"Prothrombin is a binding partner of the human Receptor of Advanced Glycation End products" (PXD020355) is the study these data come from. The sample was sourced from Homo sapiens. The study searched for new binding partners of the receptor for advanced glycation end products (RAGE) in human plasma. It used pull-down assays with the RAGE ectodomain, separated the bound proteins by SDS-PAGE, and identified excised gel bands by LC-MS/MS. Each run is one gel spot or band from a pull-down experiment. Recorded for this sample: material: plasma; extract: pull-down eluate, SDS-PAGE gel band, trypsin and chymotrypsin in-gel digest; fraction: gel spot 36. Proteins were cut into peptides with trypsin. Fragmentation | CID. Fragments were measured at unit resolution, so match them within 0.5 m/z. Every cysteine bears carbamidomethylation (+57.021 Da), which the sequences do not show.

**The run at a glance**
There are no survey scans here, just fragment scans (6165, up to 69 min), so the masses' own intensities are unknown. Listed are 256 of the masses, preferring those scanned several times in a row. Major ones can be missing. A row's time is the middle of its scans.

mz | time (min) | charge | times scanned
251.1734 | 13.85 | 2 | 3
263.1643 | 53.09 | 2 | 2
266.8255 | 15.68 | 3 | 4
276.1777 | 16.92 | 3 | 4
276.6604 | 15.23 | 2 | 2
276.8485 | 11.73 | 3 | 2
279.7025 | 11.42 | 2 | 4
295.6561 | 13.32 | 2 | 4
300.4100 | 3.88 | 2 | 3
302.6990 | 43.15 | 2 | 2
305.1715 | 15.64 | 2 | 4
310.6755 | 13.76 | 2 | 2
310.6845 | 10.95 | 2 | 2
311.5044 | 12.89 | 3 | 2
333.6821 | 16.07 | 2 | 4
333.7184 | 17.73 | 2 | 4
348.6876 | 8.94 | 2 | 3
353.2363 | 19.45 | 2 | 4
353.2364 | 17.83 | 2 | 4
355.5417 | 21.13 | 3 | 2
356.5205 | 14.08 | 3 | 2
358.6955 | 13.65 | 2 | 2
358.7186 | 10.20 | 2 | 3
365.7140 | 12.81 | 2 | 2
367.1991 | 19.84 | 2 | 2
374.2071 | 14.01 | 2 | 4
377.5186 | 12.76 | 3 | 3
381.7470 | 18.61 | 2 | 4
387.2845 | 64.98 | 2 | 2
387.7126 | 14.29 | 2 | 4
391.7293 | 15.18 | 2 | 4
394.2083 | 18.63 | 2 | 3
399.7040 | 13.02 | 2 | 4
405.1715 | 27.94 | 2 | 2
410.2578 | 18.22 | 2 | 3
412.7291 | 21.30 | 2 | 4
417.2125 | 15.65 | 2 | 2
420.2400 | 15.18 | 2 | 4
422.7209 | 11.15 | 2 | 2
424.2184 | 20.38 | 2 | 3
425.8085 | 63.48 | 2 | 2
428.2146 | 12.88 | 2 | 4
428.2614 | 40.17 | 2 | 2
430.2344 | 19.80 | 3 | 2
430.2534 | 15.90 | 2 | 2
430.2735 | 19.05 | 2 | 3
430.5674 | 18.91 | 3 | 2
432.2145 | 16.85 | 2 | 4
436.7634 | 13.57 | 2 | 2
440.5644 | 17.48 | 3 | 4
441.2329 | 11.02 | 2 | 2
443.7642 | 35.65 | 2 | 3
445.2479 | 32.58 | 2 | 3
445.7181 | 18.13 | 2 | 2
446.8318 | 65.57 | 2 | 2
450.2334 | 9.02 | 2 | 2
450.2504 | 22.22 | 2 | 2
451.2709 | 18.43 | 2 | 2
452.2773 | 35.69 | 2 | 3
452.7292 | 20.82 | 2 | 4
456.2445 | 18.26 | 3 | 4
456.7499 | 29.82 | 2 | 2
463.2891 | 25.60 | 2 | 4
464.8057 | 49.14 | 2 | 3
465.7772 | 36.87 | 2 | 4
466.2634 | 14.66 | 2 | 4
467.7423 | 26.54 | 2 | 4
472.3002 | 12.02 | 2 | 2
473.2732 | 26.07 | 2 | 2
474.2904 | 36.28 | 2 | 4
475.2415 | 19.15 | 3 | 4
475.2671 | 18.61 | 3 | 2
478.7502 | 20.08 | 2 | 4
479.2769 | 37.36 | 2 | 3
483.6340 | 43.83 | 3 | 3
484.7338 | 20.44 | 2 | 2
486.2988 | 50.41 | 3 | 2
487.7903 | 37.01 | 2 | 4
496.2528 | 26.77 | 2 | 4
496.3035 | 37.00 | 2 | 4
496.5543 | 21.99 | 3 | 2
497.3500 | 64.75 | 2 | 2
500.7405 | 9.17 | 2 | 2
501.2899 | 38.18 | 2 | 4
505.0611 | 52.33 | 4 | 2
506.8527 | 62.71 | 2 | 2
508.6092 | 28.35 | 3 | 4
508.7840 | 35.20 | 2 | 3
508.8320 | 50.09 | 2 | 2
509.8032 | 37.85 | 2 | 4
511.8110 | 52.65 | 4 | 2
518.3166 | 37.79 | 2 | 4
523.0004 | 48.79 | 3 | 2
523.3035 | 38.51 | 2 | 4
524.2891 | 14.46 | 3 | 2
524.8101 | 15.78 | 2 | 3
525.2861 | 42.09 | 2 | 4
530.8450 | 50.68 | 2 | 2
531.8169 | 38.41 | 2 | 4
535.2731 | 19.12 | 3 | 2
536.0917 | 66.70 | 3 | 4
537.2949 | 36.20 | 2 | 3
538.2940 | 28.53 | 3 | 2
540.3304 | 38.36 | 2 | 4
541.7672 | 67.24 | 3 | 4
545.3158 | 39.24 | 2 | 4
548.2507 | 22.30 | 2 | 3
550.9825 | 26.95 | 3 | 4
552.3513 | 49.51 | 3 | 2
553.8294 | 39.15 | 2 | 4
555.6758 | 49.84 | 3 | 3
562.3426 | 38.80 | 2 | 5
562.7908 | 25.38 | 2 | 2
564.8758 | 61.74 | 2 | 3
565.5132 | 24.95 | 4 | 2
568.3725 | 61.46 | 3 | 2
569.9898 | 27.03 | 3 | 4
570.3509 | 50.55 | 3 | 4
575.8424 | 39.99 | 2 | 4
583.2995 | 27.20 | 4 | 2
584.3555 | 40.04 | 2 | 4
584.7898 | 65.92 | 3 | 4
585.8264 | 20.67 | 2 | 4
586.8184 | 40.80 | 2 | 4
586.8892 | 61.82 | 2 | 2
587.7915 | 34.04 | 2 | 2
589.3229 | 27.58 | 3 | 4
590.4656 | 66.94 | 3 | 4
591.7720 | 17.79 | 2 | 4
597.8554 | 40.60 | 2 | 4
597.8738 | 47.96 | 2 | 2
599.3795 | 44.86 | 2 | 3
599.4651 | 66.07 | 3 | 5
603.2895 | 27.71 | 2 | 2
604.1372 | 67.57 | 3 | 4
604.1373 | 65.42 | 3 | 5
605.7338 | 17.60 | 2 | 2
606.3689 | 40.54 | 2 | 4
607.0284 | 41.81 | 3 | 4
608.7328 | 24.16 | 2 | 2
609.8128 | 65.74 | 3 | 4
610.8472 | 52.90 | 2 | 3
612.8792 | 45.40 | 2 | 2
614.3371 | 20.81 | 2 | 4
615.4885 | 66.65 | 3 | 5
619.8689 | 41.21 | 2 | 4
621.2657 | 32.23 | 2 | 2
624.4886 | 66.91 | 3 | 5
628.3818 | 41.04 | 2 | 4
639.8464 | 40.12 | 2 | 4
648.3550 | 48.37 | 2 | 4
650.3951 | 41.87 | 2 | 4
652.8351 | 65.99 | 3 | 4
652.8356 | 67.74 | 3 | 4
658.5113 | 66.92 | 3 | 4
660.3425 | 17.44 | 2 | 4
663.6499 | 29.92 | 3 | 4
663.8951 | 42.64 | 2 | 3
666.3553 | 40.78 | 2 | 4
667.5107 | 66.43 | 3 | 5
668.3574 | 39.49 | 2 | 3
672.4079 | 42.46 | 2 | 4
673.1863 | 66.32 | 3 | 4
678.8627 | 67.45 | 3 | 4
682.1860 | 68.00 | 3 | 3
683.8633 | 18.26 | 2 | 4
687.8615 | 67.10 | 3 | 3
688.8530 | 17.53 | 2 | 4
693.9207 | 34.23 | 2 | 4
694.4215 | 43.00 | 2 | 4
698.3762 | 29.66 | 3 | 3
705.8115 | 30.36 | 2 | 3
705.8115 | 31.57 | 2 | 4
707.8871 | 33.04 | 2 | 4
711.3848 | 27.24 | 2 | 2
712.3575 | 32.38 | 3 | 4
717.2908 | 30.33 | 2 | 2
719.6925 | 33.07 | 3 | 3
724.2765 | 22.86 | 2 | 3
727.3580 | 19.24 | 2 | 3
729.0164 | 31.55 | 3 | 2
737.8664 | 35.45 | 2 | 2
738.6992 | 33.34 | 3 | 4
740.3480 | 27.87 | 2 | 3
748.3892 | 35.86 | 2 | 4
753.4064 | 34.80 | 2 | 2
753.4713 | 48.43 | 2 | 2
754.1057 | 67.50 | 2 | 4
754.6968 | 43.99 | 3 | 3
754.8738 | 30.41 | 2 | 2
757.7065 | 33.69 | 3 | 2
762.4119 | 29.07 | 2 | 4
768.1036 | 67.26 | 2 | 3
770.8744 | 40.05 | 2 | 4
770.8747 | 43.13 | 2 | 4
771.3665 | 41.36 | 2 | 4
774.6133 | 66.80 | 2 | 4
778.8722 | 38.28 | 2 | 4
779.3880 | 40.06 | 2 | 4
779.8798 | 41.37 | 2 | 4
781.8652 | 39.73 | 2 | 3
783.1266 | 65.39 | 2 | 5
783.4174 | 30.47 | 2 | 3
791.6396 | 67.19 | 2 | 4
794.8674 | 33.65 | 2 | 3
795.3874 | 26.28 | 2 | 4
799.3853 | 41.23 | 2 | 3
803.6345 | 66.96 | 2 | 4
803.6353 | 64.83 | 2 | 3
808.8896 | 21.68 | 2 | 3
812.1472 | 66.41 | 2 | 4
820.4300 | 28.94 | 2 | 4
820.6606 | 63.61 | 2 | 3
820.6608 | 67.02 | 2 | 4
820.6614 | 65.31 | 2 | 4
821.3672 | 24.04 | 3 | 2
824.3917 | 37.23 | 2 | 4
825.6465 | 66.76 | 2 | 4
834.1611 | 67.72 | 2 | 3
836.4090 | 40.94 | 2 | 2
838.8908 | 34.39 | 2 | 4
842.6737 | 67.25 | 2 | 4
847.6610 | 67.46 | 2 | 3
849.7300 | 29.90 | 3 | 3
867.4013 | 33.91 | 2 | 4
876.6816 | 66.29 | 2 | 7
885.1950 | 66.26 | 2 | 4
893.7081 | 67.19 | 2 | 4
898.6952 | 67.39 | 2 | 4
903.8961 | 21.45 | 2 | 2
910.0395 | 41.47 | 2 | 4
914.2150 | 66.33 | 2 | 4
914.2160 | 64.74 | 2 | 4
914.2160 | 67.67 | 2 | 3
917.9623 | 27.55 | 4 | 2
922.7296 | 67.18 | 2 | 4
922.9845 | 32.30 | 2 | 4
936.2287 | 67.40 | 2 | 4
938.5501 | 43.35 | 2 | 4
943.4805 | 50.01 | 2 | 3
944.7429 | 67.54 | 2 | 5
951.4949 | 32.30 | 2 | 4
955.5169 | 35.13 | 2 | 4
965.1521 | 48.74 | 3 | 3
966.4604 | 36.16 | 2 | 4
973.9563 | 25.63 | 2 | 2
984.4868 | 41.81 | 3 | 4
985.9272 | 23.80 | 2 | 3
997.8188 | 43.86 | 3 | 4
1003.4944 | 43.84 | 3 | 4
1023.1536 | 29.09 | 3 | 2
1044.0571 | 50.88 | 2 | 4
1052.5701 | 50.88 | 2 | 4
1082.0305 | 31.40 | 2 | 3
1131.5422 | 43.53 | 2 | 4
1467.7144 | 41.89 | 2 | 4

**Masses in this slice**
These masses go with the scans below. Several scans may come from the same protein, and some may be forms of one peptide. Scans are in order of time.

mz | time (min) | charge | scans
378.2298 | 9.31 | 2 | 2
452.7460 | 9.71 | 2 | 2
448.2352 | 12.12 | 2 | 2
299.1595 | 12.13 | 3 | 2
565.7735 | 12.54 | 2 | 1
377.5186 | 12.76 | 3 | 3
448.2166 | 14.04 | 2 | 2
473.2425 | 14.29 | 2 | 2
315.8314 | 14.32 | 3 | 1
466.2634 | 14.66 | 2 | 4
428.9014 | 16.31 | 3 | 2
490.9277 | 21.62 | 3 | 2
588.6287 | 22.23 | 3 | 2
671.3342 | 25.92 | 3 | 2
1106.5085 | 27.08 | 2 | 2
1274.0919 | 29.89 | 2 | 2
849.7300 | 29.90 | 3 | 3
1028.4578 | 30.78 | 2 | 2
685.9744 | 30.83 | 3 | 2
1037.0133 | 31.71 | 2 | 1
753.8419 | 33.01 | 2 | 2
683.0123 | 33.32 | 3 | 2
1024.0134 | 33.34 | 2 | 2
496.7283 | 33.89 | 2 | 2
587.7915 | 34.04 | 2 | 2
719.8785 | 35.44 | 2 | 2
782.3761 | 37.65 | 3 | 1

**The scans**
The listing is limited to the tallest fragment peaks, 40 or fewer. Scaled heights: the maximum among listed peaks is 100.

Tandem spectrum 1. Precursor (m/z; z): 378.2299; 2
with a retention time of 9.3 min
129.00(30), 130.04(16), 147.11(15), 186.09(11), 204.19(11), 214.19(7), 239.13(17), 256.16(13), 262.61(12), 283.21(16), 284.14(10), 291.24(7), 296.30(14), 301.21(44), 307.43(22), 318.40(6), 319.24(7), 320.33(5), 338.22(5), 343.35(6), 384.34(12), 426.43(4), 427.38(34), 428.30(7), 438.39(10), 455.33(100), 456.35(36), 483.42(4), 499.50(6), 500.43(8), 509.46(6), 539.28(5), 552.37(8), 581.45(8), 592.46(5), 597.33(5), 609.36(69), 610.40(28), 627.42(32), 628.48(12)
Putative IDs:
* VRQAPGK: very high
Matched peaks: 455.33 = b4; 609.36 = b6; 301.21 = y3; 456.35 = b4 isotope; 610.40 = b6 isotope; 239.13 = b2-NH3; 283.21 = y3-H2O; 147.11 = y1; 256.16 = b2; 384.34 = b3; 186.09 = y2-H2O; 204.19 = y2; 552.37 = b5; 581.45 = a6; 500.43 = y5; 592.46 = b6-NH3

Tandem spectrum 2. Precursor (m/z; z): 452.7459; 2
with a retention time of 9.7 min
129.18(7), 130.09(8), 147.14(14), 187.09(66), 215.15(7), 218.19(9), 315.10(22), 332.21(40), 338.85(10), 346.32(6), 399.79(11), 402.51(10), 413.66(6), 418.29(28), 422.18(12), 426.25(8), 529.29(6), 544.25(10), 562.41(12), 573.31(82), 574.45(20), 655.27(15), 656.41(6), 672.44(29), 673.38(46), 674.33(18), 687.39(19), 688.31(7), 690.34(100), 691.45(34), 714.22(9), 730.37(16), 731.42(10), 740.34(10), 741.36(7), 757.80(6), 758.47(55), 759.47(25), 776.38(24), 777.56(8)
Putative IDs:
* TISRDNAK: very high
Matched peaks: 690.34 = y6; 573.31 = b5; 187.09 = a2; 758.47 = b7; 673.38 = y6-NH3; 332.21 = y3; 691.45 = y6 isotope; 759.47 = b7 isotope; 315.10 = y3-NH3; 574.45 = b5 isotope; 687.39 = b6; 674.33 = y6-NH3 isotope; 730.37 = a7; 147.14 = y1; 740.34 = b7-H2O; 402.51 = y7++; 218.19 = y2; 130.09 = y1-NH3; 129.18 = y1-H2O; 688.31 = b6 isotope; 215.15 = b2

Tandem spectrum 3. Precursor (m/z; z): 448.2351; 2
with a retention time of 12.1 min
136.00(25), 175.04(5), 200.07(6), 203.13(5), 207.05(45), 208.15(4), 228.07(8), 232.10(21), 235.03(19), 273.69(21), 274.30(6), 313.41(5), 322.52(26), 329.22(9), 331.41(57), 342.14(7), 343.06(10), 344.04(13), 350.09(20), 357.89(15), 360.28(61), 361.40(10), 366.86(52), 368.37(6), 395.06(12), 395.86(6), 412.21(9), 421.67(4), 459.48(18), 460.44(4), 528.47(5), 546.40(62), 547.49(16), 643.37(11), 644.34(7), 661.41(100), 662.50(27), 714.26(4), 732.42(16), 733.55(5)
Putative IDs:
* YADSVKGR: very high
Matched peaks: 661.41 = y6; 546.40 = y5; 360.28 = y3; 331.41 = y6++; 366.86 = y7++; 207.05 = a2; 662.50 = y6 isotope; 273.69 = y5++; 232.10 = y2; 350.09 = b3; 235.03 = b2; 732.42 = y7; 547.49 = y5 isotope; 357.89 = y7-H2O++; 643.37 = y6-H2O; 361.40 = y3 isotope; 175.04 = y1; 733.55 = y7 isotope; 528.47 = y5-H2O

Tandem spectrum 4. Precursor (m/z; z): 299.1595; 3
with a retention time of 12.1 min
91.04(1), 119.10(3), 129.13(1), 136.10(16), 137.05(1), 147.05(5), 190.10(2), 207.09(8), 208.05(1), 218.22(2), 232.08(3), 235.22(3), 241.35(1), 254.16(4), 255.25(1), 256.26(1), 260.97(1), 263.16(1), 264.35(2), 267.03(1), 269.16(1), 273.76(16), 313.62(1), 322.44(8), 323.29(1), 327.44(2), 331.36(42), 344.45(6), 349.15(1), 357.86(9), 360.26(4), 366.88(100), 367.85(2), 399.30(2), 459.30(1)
Same neutral mass as scan 3, at another charge and at about the same time. Recurring here: scan 3's b2, y2, y3, y5++, y6++ and y7++.
Putative IDs:
* YADSVKGR: very high
Matched peaks: 366.88 = y7++; 331.36 = y6++; 136.10 = Y immonium; 273.76 = y5++; 357.86 = y7-H2O++; 207.09 = a2; 360.26 = y3; 232.08 = y2; 235.22 = b2

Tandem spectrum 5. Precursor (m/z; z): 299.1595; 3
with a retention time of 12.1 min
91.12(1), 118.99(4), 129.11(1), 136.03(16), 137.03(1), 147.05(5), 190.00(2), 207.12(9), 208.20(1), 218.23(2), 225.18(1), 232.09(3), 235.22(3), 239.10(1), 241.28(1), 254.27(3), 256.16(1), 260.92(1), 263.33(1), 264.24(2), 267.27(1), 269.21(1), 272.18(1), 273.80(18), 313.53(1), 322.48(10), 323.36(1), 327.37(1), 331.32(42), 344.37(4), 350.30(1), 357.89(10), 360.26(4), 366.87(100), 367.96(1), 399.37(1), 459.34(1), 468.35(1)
The same precursor as scan 4 and at about the same time. Shared peaks include that scan's b2, y2, y3, y5++, y6++ and y7++.
Putative IDs:
* YADSVKGR: very high
Matched peaks: 366.87 = y7++; 331.32 = y6++; 273.80 = y5++; 136.03 = Y immonium; 357.89 = y7-H2O++; 322.48 = y6-H2O++; 207.12 = a2; 360.26 = y3; 232.09 = y2; 235.22 = b2

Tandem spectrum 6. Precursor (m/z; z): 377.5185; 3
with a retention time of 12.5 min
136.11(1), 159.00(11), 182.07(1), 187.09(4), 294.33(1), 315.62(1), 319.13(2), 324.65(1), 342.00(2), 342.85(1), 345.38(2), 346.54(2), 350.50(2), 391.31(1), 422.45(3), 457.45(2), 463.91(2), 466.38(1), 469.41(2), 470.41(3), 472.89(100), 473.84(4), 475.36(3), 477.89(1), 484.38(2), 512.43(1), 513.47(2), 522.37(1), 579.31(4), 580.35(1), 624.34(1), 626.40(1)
Putative IDs:
* SVTCHVKHY: very high
Matched peaks: 472.89 = y7++; 159.00 = a2; 187.09 = b2; 475.36 = b8++; 422.45 = y6++; 463.91 = y7-H2O++

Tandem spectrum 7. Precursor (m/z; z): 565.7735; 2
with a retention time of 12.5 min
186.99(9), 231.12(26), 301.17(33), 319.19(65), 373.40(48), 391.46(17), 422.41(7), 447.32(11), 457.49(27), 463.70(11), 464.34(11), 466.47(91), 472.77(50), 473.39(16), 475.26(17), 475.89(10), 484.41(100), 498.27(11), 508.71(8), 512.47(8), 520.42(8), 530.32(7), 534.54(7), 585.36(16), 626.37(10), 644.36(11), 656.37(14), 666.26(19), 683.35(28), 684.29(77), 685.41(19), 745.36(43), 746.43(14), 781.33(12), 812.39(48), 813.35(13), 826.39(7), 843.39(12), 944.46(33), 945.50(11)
The same neutral mass as scan 6, in a different charge state and at about the same time. Recurring here: scan 6's b2, b8++, y6++ and y7++.
Putative IDs:
* SVTCHVKHY: very high
Matched peaks: 684.29 = b6; 319.19 = y2; 472.77 = y7++; 812.39 = b7; 944.46 = y7; 301.17 = y2-H2O; 683.35 = y5; 685.41 = b6 isotope; 666.26 = b6-H2O; 475.26 = b8++; 585.36 = b5; 813.35 = b7 isotope; 843.39 = y6; 945.50 = y7 isotope; 447.32 = y3; 463.70 = y7-H2O++; 186.99 = b2; 422.41 = y6++; 826.39 = y6-NH3

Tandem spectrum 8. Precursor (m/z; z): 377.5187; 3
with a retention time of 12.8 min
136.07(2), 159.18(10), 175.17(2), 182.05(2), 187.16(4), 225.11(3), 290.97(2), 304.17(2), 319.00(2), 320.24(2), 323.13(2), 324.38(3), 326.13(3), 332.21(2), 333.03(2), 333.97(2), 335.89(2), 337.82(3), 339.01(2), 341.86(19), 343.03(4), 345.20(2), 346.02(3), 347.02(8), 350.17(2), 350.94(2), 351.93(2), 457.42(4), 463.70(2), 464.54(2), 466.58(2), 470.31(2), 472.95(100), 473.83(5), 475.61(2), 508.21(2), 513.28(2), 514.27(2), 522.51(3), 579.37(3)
The same neutral mass as scan 7, in a different charge state and at about the same time. Shared peaks include that scan's b2, y2 and y7++.
Putative IDs:
* SVTCHVKHY: high
Matched peaks: 472.95 = y7++; 341.86 = y5++; 159.18 = a2; 187.16 = b2; 522.51 = y8++; 319.00 = y2

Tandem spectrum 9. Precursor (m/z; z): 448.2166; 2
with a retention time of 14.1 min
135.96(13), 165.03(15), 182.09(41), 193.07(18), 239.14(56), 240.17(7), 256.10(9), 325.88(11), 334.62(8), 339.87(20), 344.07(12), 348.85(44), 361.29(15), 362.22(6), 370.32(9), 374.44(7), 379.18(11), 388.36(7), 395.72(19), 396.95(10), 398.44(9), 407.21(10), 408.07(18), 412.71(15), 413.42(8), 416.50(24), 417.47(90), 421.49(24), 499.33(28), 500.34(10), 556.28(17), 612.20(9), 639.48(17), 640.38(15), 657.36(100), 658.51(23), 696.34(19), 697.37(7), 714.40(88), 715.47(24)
Putative IDs:
* VRGGEGTGY: very high
Matched peaks: 657.36 = b7; 714.40 = b8; 239.14 = y2; 182.09 = y1; 499.33 = b5; 715.47 = b8 isotope; 658.51 = b7 isotope; 696.34 = b8-H2O; 556.28 = b6; 135.96 = Y immonium; 379.18 = y4-H2O; 500.34 = b5 isotope; 370.32 = b4; 256.10 = b2

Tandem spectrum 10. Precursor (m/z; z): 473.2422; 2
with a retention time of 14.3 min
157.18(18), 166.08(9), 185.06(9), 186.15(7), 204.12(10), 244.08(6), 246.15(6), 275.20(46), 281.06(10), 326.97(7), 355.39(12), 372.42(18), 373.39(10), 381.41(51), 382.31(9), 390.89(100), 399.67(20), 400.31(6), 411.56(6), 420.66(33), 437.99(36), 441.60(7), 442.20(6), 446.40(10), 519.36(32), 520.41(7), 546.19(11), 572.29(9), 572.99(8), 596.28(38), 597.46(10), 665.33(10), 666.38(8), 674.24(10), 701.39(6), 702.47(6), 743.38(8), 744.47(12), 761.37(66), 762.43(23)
Putative IDs:
* ALSKHQDF: very high
Matched peaks: 390.89 = b7++; 761.37 = y6; 381.41 = y6++; 437.99 = y7++; 519.36 = b5-H2O; 762.43 = y6 isotope; 157.18 = a2; 546.19 = y4; 281.06 = y2; 665.33 = b6; 674.24 = y5; 166.08 = y1; 185.06 = b2; 743.38 = y6-H2O; 520.41 = b5-H2O isotope; 244.08 = a3; 400.31 = b4

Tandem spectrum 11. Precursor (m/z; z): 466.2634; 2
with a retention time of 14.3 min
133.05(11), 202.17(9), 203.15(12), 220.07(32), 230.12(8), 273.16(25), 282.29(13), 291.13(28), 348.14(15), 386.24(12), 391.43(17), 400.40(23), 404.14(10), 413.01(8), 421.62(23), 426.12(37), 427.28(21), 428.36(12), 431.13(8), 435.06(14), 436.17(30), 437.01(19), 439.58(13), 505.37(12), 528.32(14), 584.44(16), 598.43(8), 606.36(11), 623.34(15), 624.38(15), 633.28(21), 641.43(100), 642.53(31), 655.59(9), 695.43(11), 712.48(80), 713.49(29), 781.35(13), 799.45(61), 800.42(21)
Putative IDs:
* IKNTIAANS: low
Matched peaks: 641.43 = b6; 712.48 = b7; 220.07 = y2; 642.53 = b6 isotope; 713.49 = b7 isotope; 291.13 = y3; 273.16 = y3-H2O; 623.34 = b6-H2O; 203.15 = y2-NH3; 695.43 = b7-NH3; 202.17 = y2-H2O

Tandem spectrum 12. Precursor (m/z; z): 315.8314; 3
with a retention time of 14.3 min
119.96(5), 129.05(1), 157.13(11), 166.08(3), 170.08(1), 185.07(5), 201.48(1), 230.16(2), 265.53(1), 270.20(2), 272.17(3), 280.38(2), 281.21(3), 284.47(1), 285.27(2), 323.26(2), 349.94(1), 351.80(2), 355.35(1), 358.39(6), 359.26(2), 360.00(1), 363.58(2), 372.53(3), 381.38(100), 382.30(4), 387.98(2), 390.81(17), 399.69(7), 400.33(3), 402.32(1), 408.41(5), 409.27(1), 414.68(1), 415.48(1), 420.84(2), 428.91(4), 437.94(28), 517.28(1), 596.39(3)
The same neutral mass as scan 10, in a different charge state and at about the same time. The peaks in common include scan 10's b2, b4, b7++, y1, y2, y6++ and y7++.
Putative IDs:
* ALSKHQDF: very high
Matched peaks: 381.38 = y6++; 437.94 = y7++; 390.81 = b7++; 157.13 = a2; 119.96 = F immonium; 185.07 = b2; 428.91 = y7-H2O++; 166.08 = y1; 281.21 = y2; 400.33 = b4; 272.17 = b3

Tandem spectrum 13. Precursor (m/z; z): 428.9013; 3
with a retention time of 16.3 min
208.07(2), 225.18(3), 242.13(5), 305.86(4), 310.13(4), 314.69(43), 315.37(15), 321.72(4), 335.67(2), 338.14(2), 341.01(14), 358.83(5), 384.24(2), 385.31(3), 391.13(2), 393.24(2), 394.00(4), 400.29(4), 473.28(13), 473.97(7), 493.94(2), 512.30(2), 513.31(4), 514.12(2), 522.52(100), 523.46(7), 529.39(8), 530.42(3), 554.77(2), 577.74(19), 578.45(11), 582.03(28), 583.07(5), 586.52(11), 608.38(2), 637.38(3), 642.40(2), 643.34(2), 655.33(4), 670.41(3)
Putative IDs:
* LQGSQELPREK: very high
Matched peaks: 522.52 = y9++; 577.74 = y10-H2O++ or y10-NH3++; 586.52 = y10++; 529.39 = y4; 242.13 = b2; 321.72 = y5++; 530.42 = y4 isotope; 225.18 = b2-NH3; 642.40 = y5

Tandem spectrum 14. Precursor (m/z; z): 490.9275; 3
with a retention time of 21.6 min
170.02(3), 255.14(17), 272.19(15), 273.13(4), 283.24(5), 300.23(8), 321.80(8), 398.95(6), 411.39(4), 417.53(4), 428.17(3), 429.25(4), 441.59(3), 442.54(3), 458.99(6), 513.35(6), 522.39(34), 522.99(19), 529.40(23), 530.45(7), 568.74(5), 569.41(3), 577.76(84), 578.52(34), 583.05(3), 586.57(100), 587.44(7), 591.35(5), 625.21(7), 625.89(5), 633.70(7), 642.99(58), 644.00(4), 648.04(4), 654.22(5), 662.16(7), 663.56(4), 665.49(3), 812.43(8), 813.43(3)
Compared with scan 13, this peptide measures about 186.08 Da heavier. The peaks in common include that scan's y4, y9++ and y10++. Shifted by that mass: that scan's b2 to 428.17 (b3 here).
Putative IDs:
* WLQGSQELPREK: high
Matched peaks: 586.57 = y10++; 642.99 = y11++; 522.39 = y9++; 529.40 = y4; 272.19 = a2; 300.23 = b2; 530.45 = y4 isotope; 428.17 = b3

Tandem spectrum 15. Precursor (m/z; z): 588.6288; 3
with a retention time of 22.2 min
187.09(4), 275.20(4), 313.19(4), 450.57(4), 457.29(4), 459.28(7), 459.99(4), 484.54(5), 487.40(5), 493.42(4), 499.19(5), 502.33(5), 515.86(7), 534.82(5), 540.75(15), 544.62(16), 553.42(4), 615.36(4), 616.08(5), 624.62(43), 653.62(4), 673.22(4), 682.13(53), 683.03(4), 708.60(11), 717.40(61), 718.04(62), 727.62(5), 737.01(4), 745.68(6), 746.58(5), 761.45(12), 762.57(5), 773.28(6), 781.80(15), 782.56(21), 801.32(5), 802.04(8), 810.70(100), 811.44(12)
Putative IDs:
* GSGEADCGLRPLFEKK: very high
Matched peaks: 810.70 = y14++; 717.40 = y12++; 682.13 = y11++; 624.62 = y10++; 544.62 = y9++; 781.80 = y13++; 540.75 = y14+++; 761.45 = y6; 708.60 = y12-H2O++; 502.33 = b10++; 762.57 = y6 isotope; 499.19 = b6-H2O; 275.20 = y2; 313.19 = b4-H2O

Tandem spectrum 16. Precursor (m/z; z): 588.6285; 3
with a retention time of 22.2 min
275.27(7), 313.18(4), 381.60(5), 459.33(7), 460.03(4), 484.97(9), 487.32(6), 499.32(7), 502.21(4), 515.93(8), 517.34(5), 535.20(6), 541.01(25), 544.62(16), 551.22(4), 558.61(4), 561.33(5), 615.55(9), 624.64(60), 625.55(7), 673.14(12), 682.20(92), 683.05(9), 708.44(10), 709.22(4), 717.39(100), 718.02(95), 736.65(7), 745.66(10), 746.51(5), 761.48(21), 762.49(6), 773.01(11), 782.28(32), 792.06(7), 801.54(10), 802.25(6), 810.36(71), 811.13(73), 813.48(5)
The same precursor as scan 15 and at about the same time. Recurring here: that scan's y6, y9++, y10++, y11++, y12++, y13++, y14++ and y14+++.
Putative IDs:
* GSGEADCGLRPLFEKK: very high
Matched peaks: 717.39 = y12++; 682.20 = y11++; 810.36 = y14++; 624.64 = y10++; 782.28 = y13++; 541.01 = y14+++; 761.48 = y6; 544.62 = y9++; 673.14 = y11-H2O++; 773.01 = y13-H2O++; 801.54 = y14-H2O++; 708.44 = y12-H2O++; 745.66 = b14++; 615.55 = y10-H2O++; 515.93 = y8++; 459.33 = y7++; 275.27 = y2; 762.49 = y6 isotope; 517.34 = b6; 313.18 = b4-H2O; 551.22 = y4; 502.21 = b10++

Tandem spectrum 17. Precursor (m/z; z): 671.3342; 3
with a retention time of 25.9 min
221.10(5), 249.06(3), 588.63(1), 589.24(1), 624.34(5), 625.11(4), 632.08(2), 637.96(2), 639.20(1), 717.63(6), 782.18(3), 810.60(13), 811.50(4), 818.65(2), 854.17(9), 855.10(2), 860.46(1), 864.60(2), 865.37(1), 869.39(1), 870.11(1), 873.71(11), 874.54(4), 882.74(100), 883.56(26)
Against scan 15, the neutral mass is about 248.12 Da heavier. Shared peaks include that scan's y10++, y12++, y13++ and y14++.
Putative IDs:
* TFGSGEADCGLRPLFEKK: high
Matched peaks: 882.74 = y16++; 810.60 = y14++; 873.71 = y16-H2O++; 854.17 = y15++; 717.63 = y12++; 221.10 = a2; 624.34 = y10++; 249.06 = b2; 782.18 = y13++

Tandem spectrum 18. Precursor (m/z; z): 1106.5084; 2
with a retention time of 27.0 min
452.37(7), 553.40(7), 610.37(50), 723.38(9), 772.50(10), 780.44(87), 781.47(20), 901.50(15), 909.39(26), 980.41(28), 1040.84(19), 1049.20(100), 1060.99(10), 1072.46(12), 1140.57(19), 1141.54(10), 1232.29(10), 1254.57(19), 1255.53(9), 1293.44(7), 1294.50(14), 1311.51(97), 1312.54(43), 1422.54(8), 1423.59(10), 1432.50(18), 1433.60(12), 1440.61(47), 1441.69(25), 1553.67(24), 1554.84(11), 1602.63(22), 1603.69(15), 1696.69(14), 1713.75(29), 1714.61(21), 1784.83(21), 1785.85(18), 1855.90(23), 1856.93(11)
Putative IDs:
* DKLAACLEGNCAEGLGTNYR: very high
Matched peaks: 1049.20 = y19++; 1311.51 = y12; 780.44 = y7; 610.37 = y5; 1440.61 = y13; 1312.54 = y12 isotope; 1713.75 = y15; 980.41 = y9; 909.39 = y8; 1441.69 = y13 isotope; 1553.67 = y14; 1855.90 = y17; 1602.63 = b15; 1784.83 = y16; 1714.61 = y15 isotope; 781.47 = y7 isotope; 1254.57 = y11; 1140.57 = y10; 1785.85 = y16 isotope; 1432.50 = b13; 901.50 = b8; 1603.69 = b15 isotope; 1696.69 = y15-NH3; 1294.50 = y12-NH3; 1433.60 = b13 isotope; 1072.46 = b10; 1856.93 = y17 isotope; 1554.84 = y14 isotope; 1141.54 = y10 isotope; 1423.59 = y13-NH3; 772.50 = b7; 723.38 = y6; 1255.53 = y11 isotope; 1422.54 = y13-H2O; 452.37 = y3; 1293.44 = y12-H2O; 553.40 = y4

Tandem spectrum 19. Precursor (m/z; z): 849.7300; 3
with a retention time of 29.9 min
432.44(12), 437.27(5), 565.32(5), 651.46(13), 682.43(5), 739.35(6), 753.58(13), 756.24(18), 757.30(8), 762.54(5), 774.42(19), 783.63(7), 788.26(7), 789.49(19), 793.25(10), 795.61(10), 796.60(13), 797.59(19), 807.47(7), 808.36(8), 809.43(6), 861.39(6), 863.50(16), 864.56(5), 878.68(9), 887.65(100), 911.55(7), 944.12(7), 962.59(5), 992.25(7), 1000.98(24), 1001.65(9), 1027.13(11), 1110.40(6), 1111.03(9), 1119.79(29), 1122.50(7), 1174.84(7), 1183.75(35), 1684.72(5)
Putative IDs:
* SEGSSVNLSPPLEQCVPDRGQQY: very high
Matched peaks: 887.65 = y15++; 1183.75 = b22++; 1119.79 = b21++; 1000.98 = y17++; 774.42 = b8; 756.24 = b8-H2O; 863.50 = y7; 651.46 = y5; 432.44 = y7++; 1027.13 = b19++; 793.25 = b15++; 795.61 = y13++; 878.68 = y15-H2O++; 757.30 = b8-H2O isotope; 1122.50 = y9; 992.25 = y17-H2O++; 944.12 = y16++; 1174.84 = b22-H2O++; 861.39 = b9; 864.56 = y7 isotope; 962.59 = y8; 1684.72 = b16

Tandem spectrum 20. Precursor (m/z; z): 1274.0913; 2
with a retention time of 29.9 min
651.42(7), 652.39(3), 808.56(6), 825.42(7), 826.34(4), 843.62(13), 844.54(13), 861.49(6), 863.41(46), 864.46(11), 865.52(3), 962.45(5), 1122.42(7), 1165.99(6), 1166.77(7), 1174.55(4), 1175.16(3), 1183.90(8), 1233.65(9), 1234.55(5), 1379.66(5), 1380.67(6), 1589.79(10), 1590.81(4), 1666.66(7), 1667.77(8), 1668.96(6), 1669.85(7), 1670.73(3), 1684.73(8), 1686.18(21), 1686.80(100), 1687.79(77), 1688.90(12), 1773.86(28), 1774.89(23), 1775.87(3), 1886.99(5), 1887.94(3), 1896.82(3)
Same neutral mass as scan 19, at another charge and at about the same time. The peaks in common include that scan's b9, b16, y5, y7, y8 and y9.
Putative IDs:
* SEGSSVNLSPPLEQCVPDRGQQY: very high
Matched peaks: 1686.80 = y14; 1687.79 = y14 isotope; 863.41 = y7; 1773.86 = y15; 1774.89 = y15 isotope; 843.62 = b9-H2O or y14++; 864.46 = y7 isotope; 1589.79 = y13; 1233.65 = y10-NH3; 1667.77 = b16-NH3; 1684.73 = b16; 651.42 = y5; 1666.66 = b16-H2O; 1122.42 = y9; 1669.85 = y14-NH3; 861.49 = b9; 1668.96 = b16-NH3 isotope; 1165.99 = y21++; 962.45 = y8; 1379.66 = y11; 1234.55 = y10-NH3 isotope; 1886.99 = y16; 1590.81 = y13 isotope; 1887.94 = y16 isotope; 1896.82 = b18; 652.39 = y5 isotope; 1670.73 = y14-NH3 isotope

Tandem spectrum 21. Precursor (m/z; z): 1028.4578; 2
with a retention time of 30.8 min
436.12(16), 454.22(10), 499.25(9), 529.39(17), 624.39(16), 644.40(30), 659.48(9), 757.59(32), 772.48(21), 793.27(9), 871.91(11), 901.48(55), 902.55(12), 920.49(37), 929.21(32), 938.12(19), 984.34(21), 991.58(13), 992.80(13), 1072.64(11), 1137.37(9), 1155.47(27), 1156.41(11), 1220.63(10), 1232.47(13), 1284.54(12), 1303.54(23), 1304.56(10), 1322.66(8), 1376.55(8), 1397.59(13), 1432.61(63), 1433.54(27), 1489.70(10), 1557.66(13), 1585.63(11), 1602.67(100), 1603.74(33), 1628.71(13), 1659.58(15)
Relative to scan 18, this peptide measures about 156.10 Da lighter. Recurring here: that scan's b7, b8, b10, b13 and b15. Moved by the same mass: scan 18's y5 to 454.22 (y4 here), y7 to 624.39 (y6 here), y10 to 984.34 (y9 here), y12 to 1155.47 (y11 here), y13 to 1284.54 (y12 here).
Putative IDs:
* DKLAACLEGNCAEGLGTNY: very high
Matched peaks: 1602.67 = b15; 1432.61 = b13; 901.48 = b8; 1603.74 = b15 isotope; 1433.54 = b13 isotope; 1155.47 = y11; 1303.54 = b12; 984.34 = y9; 772.48 = b7; 938.12 = b18++; 436.12 = y4-H2O; 624.39 = y6; 1232.47 = b11; 1397.59 = y13; 1557.66 = y14; 1628.71 = y15; 1284.54 = y12; 902.55 = b8 isotope; 1585.63 = b15-NH3; 1156.41 = y11 isotope; 1072.64 = b10; 1489.70 = b14; 1304.56 = b12 isotope; 454.22 = y4; 659.48 = b6; 1137.37 = y11-H2O; 499.25 = b5

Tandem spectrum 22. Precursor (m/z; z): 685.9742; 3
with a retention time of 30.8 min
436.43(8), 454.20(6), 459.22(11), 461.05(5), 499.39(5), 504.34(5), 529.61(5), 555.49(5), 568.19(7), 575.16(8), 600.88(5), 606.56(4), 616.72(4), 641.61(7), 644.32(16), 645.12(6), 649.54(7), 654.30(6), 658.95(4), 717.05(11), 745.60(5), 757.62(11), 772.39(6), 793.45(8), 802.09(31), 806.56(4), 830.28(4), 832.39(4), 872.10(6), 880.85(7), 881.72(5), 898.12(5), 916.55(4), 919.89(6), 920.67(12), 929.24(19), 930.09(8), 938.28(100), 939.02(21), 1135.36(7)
Same neutral mass as scan 21, in a different charge state and at about the same time. Shared peaks include that scan's b5, b7, b18++ and y4.
Putative IDs:
* DKLAACLEGNCAEGLGTNY: very high
Matched peaks: 938.28 = b18++; 802.09 = b15++; 717.05 = b13++; 880.85 = b17++; 454.20 = y4; 772.39 = b7; 745.60 = b14++; 499.39 = b5; 616.72 = b11++; 830.28 = b16++

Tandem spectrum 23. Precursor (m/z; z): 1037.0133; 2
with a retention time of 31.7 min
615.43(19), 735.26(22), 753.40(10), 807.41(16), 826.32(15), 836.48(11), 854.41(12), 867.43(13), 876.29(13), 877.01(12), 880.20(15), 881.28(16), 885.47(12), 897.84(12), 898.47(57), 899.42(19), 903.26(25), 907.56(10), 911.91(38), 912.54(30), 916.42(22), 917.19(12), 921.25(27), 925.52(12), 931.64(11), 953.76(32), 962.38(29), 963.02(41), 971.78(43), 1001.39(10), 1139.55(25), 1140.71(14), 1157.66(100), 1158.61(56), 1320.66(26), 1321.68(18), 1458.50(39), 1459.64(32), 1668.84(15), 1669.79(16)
Putative IDs:
* TFTCTAAYPESKTPLTATL: very high
Matched peaks: 1157.66 = y11; 898.47 = b8-H2O; 1158.61 = y11 isotope; 971.78 = b18++; 1458.50 = b13; 1459.64 = b13 isotope; 1320.66 = y12; 1139.55 = y11-H2O; 916.42 = b8; 735.26 = b7-H2O; 615.43 = y6; 899.42 = b8-H2O isotope; 1321.68 = y12 isotope; 1669.79 = b15 isotope; 1668.84 = b15; 1140.71 = y11-H2O isotope; 885.47 = b16++; 931.64 = y9; 753.40 = b7

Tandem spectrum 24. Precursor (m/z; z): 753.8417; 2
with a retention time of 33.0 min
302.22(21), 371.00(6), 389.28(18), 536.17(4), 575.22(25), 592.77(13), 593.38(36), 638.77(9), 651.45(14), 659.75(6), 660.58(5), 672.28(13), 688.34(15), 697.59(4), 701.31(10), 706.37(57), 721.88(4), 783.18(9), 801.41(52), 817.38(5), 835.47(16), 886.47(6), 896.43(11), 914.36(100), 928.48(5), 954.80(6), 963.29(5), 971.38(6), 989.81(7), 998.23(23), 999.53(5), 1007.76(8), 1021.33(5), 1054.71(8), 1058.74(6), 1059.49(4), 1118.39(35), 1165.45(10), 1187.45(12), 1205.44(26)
Putative IDs:
* IVEGSDAEIGM(+15.99)SPW: very high
Matched peaks: 914.36 = b9; 706.37 = y6; 801.41 = b8; 593.38 = y5; 1118.39 = b11; 1205.44 = b12; 575.22 = y5-H2O; 302.22 = y2; 389.28 = y3; 835.47 = y7; 688.34 = y6-H2O; 672.28 = b7; 1187.45 = b12-H2O; 896.43 = b9-H2O; 1165.45 = y11; 783.18 = b8-H2O; 971.38 = b10; 886.47 = a9; 1021.33 = y9; 817.38 = y7-H2O; 536.17 = y4

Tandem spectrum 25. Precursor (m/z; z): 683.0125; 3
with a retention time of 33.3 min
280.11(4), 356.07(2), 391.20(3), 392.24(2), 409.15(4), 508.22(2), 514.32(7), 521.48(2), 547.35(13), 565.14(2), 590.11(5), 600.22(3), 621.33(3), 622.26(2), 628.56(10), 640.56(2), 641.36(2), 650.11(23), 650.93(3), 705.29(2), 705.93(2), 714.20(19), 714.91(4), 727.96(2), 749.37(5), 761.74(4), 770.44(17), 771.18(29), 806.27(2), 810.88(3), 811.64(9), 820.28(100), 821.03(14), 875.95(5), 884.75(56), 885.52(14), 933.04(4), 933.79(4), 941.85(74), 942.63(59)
Putative IDs:
* ALSKHQDFNSAVQLVENF: very high
Matched peaks: 820.28 = b15++; 941.85 = b17++; 884.75 = b16++; 650.11 = b12++; 714.20 = b13++; 770.44 = b14++; 547.35 = b15+++; 749.37 = y6; 280.11 = y2; 409.15 = y3; 810.88 = b15-H2O++; 621.33 = y5; 600.22 = b11++; 508.22 = y4

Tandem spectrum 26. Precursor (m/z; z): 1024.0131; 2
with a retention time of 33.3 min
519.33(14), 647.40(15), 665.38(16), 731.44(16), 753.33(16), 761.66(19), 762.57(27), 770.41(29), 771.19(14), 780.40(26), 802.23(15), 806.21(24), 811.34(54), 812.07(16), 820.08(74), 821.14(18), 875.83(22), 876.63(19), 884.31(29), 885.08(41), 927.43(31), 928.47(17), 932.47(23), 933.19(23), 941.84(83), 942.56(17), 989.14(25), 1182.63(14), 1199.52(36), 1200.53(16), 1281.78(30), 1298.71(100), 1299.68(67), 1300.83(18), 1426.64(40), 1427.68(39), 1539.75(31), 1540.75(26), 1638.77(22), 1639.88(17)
Putative IDs:
* ALSKHQDFNSAVQLVENF: very high
Matched peaks: 1298.71 = b12; 820.08 = b15++; 1299.68 = b12 isotope; 1426.64 = b13; 1427.68 = b13 isotope; 1199.52 = b11; 1539.75 = b14; 927.43 = b8; 770.41 = b14++; 1540.75 = b14 isotope; 780.40 = b7; 1638.77 = b15; 928.47 = b8 isotope; 1639.88 = b15 isotope; 1200.53 = b11 isotope; 665.38 = b6; 647.40 = b6-H2O; 519.33 = b5-H2O

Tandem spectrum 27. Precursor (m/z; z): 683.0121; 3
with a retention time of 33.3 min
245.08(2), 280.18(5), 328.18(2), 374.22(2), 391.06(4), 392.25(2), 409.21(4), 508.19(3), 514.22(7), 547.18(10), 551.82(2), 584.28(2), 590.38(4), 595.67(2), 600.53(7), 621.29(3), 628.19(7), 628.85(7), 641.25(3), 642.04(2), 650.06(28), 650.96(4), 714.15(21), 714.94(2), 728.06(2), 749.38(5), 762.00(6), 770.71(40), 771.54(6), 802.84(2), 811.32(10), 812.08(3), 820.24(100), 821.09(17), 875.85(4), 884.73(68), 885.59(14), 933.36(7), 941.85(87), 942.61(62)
Same precursor as scan 25 and at about the same time. The peaks in common include that scan's b15+++, b16++, b17++, y2, y3, y4, y5 and y6.
Putative IDs:
* ALSKHQDFNSAVQLVENF: high
Matched peaks: 820.24 = b15++; 941.85 = b17++; 884.73 = b16++; 770.71 = b14++; 650.06 = b12++; 714.15 = b13++; 811.32 = b15-H2O++ or b15-NH3++; 547.18 = b15+++; 600.53 = b11++; 280.18 = y2; 749.38 = y6; 409.21 = y3; 508.19 = y4; 621.29 = y5

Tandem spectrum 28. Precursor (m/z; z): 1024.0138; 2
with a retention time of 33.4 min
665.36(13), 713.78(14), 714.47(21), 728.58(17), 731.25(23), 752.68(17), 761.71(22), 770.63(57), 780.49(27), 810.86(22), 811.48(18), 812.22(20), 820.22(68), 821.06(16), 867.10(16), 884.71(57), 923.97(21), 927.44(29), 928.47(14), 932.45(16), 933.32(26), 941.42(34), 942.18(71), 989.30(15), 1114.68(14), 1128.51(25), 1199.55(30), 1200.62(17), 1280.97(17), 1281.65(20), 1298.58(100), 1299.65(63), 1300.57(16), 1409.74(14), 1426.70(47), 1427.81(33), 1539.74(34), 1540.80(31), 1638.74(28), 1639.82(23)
The same precursor as scan 26 and at about the same time. Recurring here: scan 26's b8, b11, b12, b13, b14, b14++, b15 and b15++.
Putative IDs:
* ALSKHQDFNSAVQLVENF: very high
Matched peaks: 1298.58 = b12; 820.22 = b15++; 1299.65 = b12 isotope; 884.71 = b16++; 770.63 = b14++; 1426.70 = b13; 941.42 = b17++; 1539.74 = b14; 1427.81 = b13 isotope; 1540.80 = b14 isotope; 1199.55 = b11; 927.44 = b8; 1638.74 = b15; 780.49 = b7; 1128.51 = b10; 731.25 = y6-H2O; 1639.82 = b15 isotope; 1281.65 = b12-NH3; 1200.62 = b11 isotope; 932.45 = y16++ or b17-H2O++; 1409.74 = b13-NH3; 928.47 = b8 isotope; 665.36 = b6

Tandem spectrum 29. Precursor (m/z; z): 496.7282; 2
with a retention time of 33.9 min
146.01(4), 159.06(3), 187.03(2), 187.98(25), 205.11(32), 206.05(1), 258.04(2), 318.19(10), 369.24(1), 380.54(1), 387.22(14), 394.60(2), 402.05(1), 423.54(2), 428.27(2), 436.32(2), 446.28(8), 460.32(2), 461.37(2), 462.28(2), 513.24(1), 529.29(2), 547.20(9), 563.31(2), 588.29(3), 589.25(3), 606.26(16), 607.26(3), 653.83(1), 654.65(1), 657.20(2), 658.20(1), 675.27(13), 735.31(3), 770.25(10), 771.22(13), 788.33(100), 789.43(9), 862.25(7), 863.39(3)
Putative IDs:
* SGIECQLW: very high
Matched peaks: 788.33 = b7; 205.11 = y1; 606.26 = y4; 387.22 = b4; 771.22 = b7-NH3; 675.27 = b6; 770.25 = b7-H2O; 318.19 = y2; 789.43 = b7 isotope; 547.20 = b5; 446.28 = y3; 588.29 = y4-H2O; 735.31 = y5; 159.06 = W immonium; 607.26 = y4 isotope; 657.20 = b6-H2O; 258.04 = b3

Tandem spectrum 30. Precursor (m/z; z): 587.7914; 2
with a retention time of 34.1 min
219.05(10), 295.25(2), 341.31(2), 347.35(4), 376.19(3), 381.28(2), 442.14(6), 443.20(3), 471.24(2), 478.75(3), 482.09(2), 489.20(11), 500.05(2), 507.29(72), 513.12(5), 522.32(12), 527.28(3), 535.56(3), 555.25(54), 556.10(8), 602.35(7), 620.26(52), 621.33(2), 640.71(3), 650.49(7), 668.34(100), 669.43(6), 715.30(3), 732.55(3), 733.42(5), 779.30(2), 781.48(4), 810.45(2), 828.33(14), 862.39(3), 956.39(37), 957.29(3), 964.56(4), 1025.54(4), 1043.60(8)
Putative IDs:
* SPQELLCGASL: very high
Matched peaks: 668.34 = b6; 507.29 = y5; 555.25 = b5; 620.26 = y6; 956.39 = b9; 828.33 = b7; 489.20 = y5-H2O; 219.05 = y2; 1043.60 = b10; 556.10 = b5 isotope; 602.35 = y6-H2O; 669.43 = b6 isotope; 442.14 = b4; 733.42 = y7; 1025.54 = b10-H2O; 862.39 = y8; 715.30 = y7-H2O; 527.28 = a5; 957.29 = b9 isotope; 810.45 = b7-H2O; 295.25 = b3-H2O; 621.33 = y6 isotope

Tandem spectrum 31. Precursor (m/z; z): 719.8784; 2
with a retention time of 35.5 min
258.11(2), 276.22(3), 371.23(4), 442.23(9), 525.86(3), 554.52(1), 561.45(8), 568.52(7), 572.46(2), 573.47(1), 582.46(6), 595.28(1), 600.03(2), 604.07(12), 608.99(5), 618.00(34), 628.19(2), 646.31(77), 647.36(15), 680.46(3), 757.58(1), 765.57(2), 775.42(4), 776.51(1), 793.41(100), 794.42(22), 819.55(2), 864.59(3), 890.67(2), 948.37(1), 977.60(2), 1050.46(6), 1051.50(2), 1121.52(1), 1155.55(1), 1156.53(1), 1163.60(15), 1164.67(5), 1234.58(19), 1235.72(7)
Putative IDs:
* LAVTTHGLPCLAW: very high
Matched peaks: 793.41 = b8; 646.31 = y5; 618.00 = b12++; 794.42 = b8 isotope; 1234.58 = b12; 1163.60 = b11; 647.36 = y5 isotope; 1235.72 = b12 isotope; 582.46 = b11++; 1050.46 = b10; 1164.67 = b11 isotope; 775.42 = b8-H2O; 371.23 = y3-H2O; 680.46 = b7; 276.22 = y2; 525.86 = b10++; 1051.50 = b10 isotope; 776.51 = b8-H2O isotope

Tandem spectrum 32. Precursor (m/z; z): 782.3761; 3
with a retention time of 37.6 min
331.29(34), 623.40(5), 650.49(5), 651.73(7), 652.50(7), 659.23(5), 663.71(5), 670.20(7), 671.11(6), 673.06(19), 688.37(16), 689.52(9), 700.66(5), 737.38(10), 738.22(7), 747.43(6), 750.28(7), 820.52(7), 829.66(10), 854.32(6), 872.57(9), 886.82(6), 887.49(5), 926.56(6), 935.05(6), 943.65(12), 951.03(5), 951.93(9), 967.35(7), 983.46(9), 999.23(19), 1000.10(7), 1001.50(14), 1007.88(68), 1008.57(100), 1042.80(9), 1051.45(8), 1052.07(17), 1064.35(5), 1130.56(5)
Putative IDs:
* GFCRADLFYDVEALDLESPK: very high
Matched peaks: 1007.88 = b17++; 331.29 = y3; 999.23 = b17-H2O++; 673.06 = b11++; 688.37 = y6; 1001.50 = y9; 943.65 = b16++; 829.66 = b14++; 737.38 = b12++; 872.57 = y8; 689.52 = y6 isotope; 983.46 = y9-H2O; 1042.80 = b18-H2O++; 1051.45 = b18++; 967.35 = b8; 1130.56 = b9; 623.40 = b10++

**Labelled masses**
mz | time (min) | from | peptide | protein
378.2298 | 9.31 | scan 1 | VRQAPGK | Immunoglobulin alpha-2 heavy chain (P0DOX2) (or a close relative)
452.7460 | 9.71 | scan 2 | TISRDNAK | IGHV3-48 (or a close relative)
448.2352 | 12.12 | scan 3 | YADSVKGR | Immunoglobulin alpha-2 heavy chain (P0DOX2) (or a close relative)
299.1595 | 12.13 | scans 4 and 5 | YADSVKGR | Immunoglobulin alpha-2 heavy chain (P0DOX2) (or a close relative)
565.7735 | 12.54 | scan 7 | SVTCHVKHY | IGHA1 (or a close relative)
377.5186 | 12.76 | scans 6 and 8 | SVTCHVKHY | IGHA1 (or a close relative)
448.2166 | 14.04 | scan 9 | VRGGEGTGY | HRG
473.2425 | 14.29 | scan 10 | ALSKHQDF | F2
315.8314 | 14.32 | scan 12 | ALSKHQDF | F2
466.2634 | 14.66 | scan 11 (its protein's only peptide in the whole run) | IKNTIAANS (only a guess) | PRSS1, if the peptide is right (rests on one peptide)
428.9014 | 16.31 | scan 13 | LQGSQELPREK | IGHA1 (or a close relative)
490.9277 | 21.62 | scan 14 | WLQGSQELPREK | IGHA1 (or a close relative)
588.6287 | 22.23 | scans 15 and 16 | GSGEADCGLRPLFEKK | F2
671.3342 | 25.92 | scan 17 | TFGSGEADCGLRPLFEKK | F2
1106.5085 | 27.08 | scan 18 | DKLAACLEGNCAEGLGTNYR | F2
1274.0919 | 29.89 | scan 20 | SEGSSVNLSPPLEQCVPDRGQQY | F2
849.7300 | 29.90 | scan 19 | SEGSSVNLSPPLEQCVPDRGQQY | F2
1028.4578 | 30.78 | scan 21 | DKLAACLEGNCAEGLGTNY | F2
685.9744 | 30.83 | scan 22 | DKLAACLEGNCAEGLGTNY | F2
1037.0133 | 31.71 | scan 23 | TFTCTAAYPESKTPLTATL | IGHA1
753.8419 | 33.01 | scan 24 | IVEGSDAEIGM(+15.99)SPW | F2
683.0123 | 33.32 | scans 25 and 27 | ALSKHQDFNSAVQLVENF | F2
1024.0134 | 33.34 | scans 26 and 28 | ALSKHQDFNSAVQLVENF | F2
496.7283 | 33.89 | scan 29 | SGIECQLW | F2
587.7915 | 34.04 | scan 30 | SPQELLCGASL | F2
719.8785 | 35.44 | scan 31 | LAVTTHGLPCLAW | F2
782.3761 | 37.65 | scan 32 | GFCRADLFYDVEALDLESPK | HRG

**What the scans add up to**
- Scans 1, 3, 4 and 5: 2 peptides of Immunoglobulin alpha-2 heavy chain (P0DOX2). These scans cover residues 37-43 and 59-66 of its 455 residues. Each could also come from a close relative.
- Scans 6, 7, 8, 13, 14 and 23: 4 peptides of Immunoglobulin heavy constant alpha 1 (IGHA1, P01876). These scans cover residues 82-90, 201-219 and 264-275 of its 398 residues. 3 of the peptides could also come from a close relative.
- Scans 9 and 32: 2 peptides of Histidine-rich glycoprotein (HRG, P04196). These scans cover residues 186-194 and 216-235 of its 525 residues.
- Scans 10, 12, 15, 16, 17, 18, 19, 20, 21, 22, 24, 25, 26, 27, 28, 29, 30 and 31: 11 peptides of Prothrombin (F2, P00734). These scans cover residues 98-117, 125-132, 199-221, 225-237, 244-261, 328-345, 364-377 and 385-395 of its 622 residues.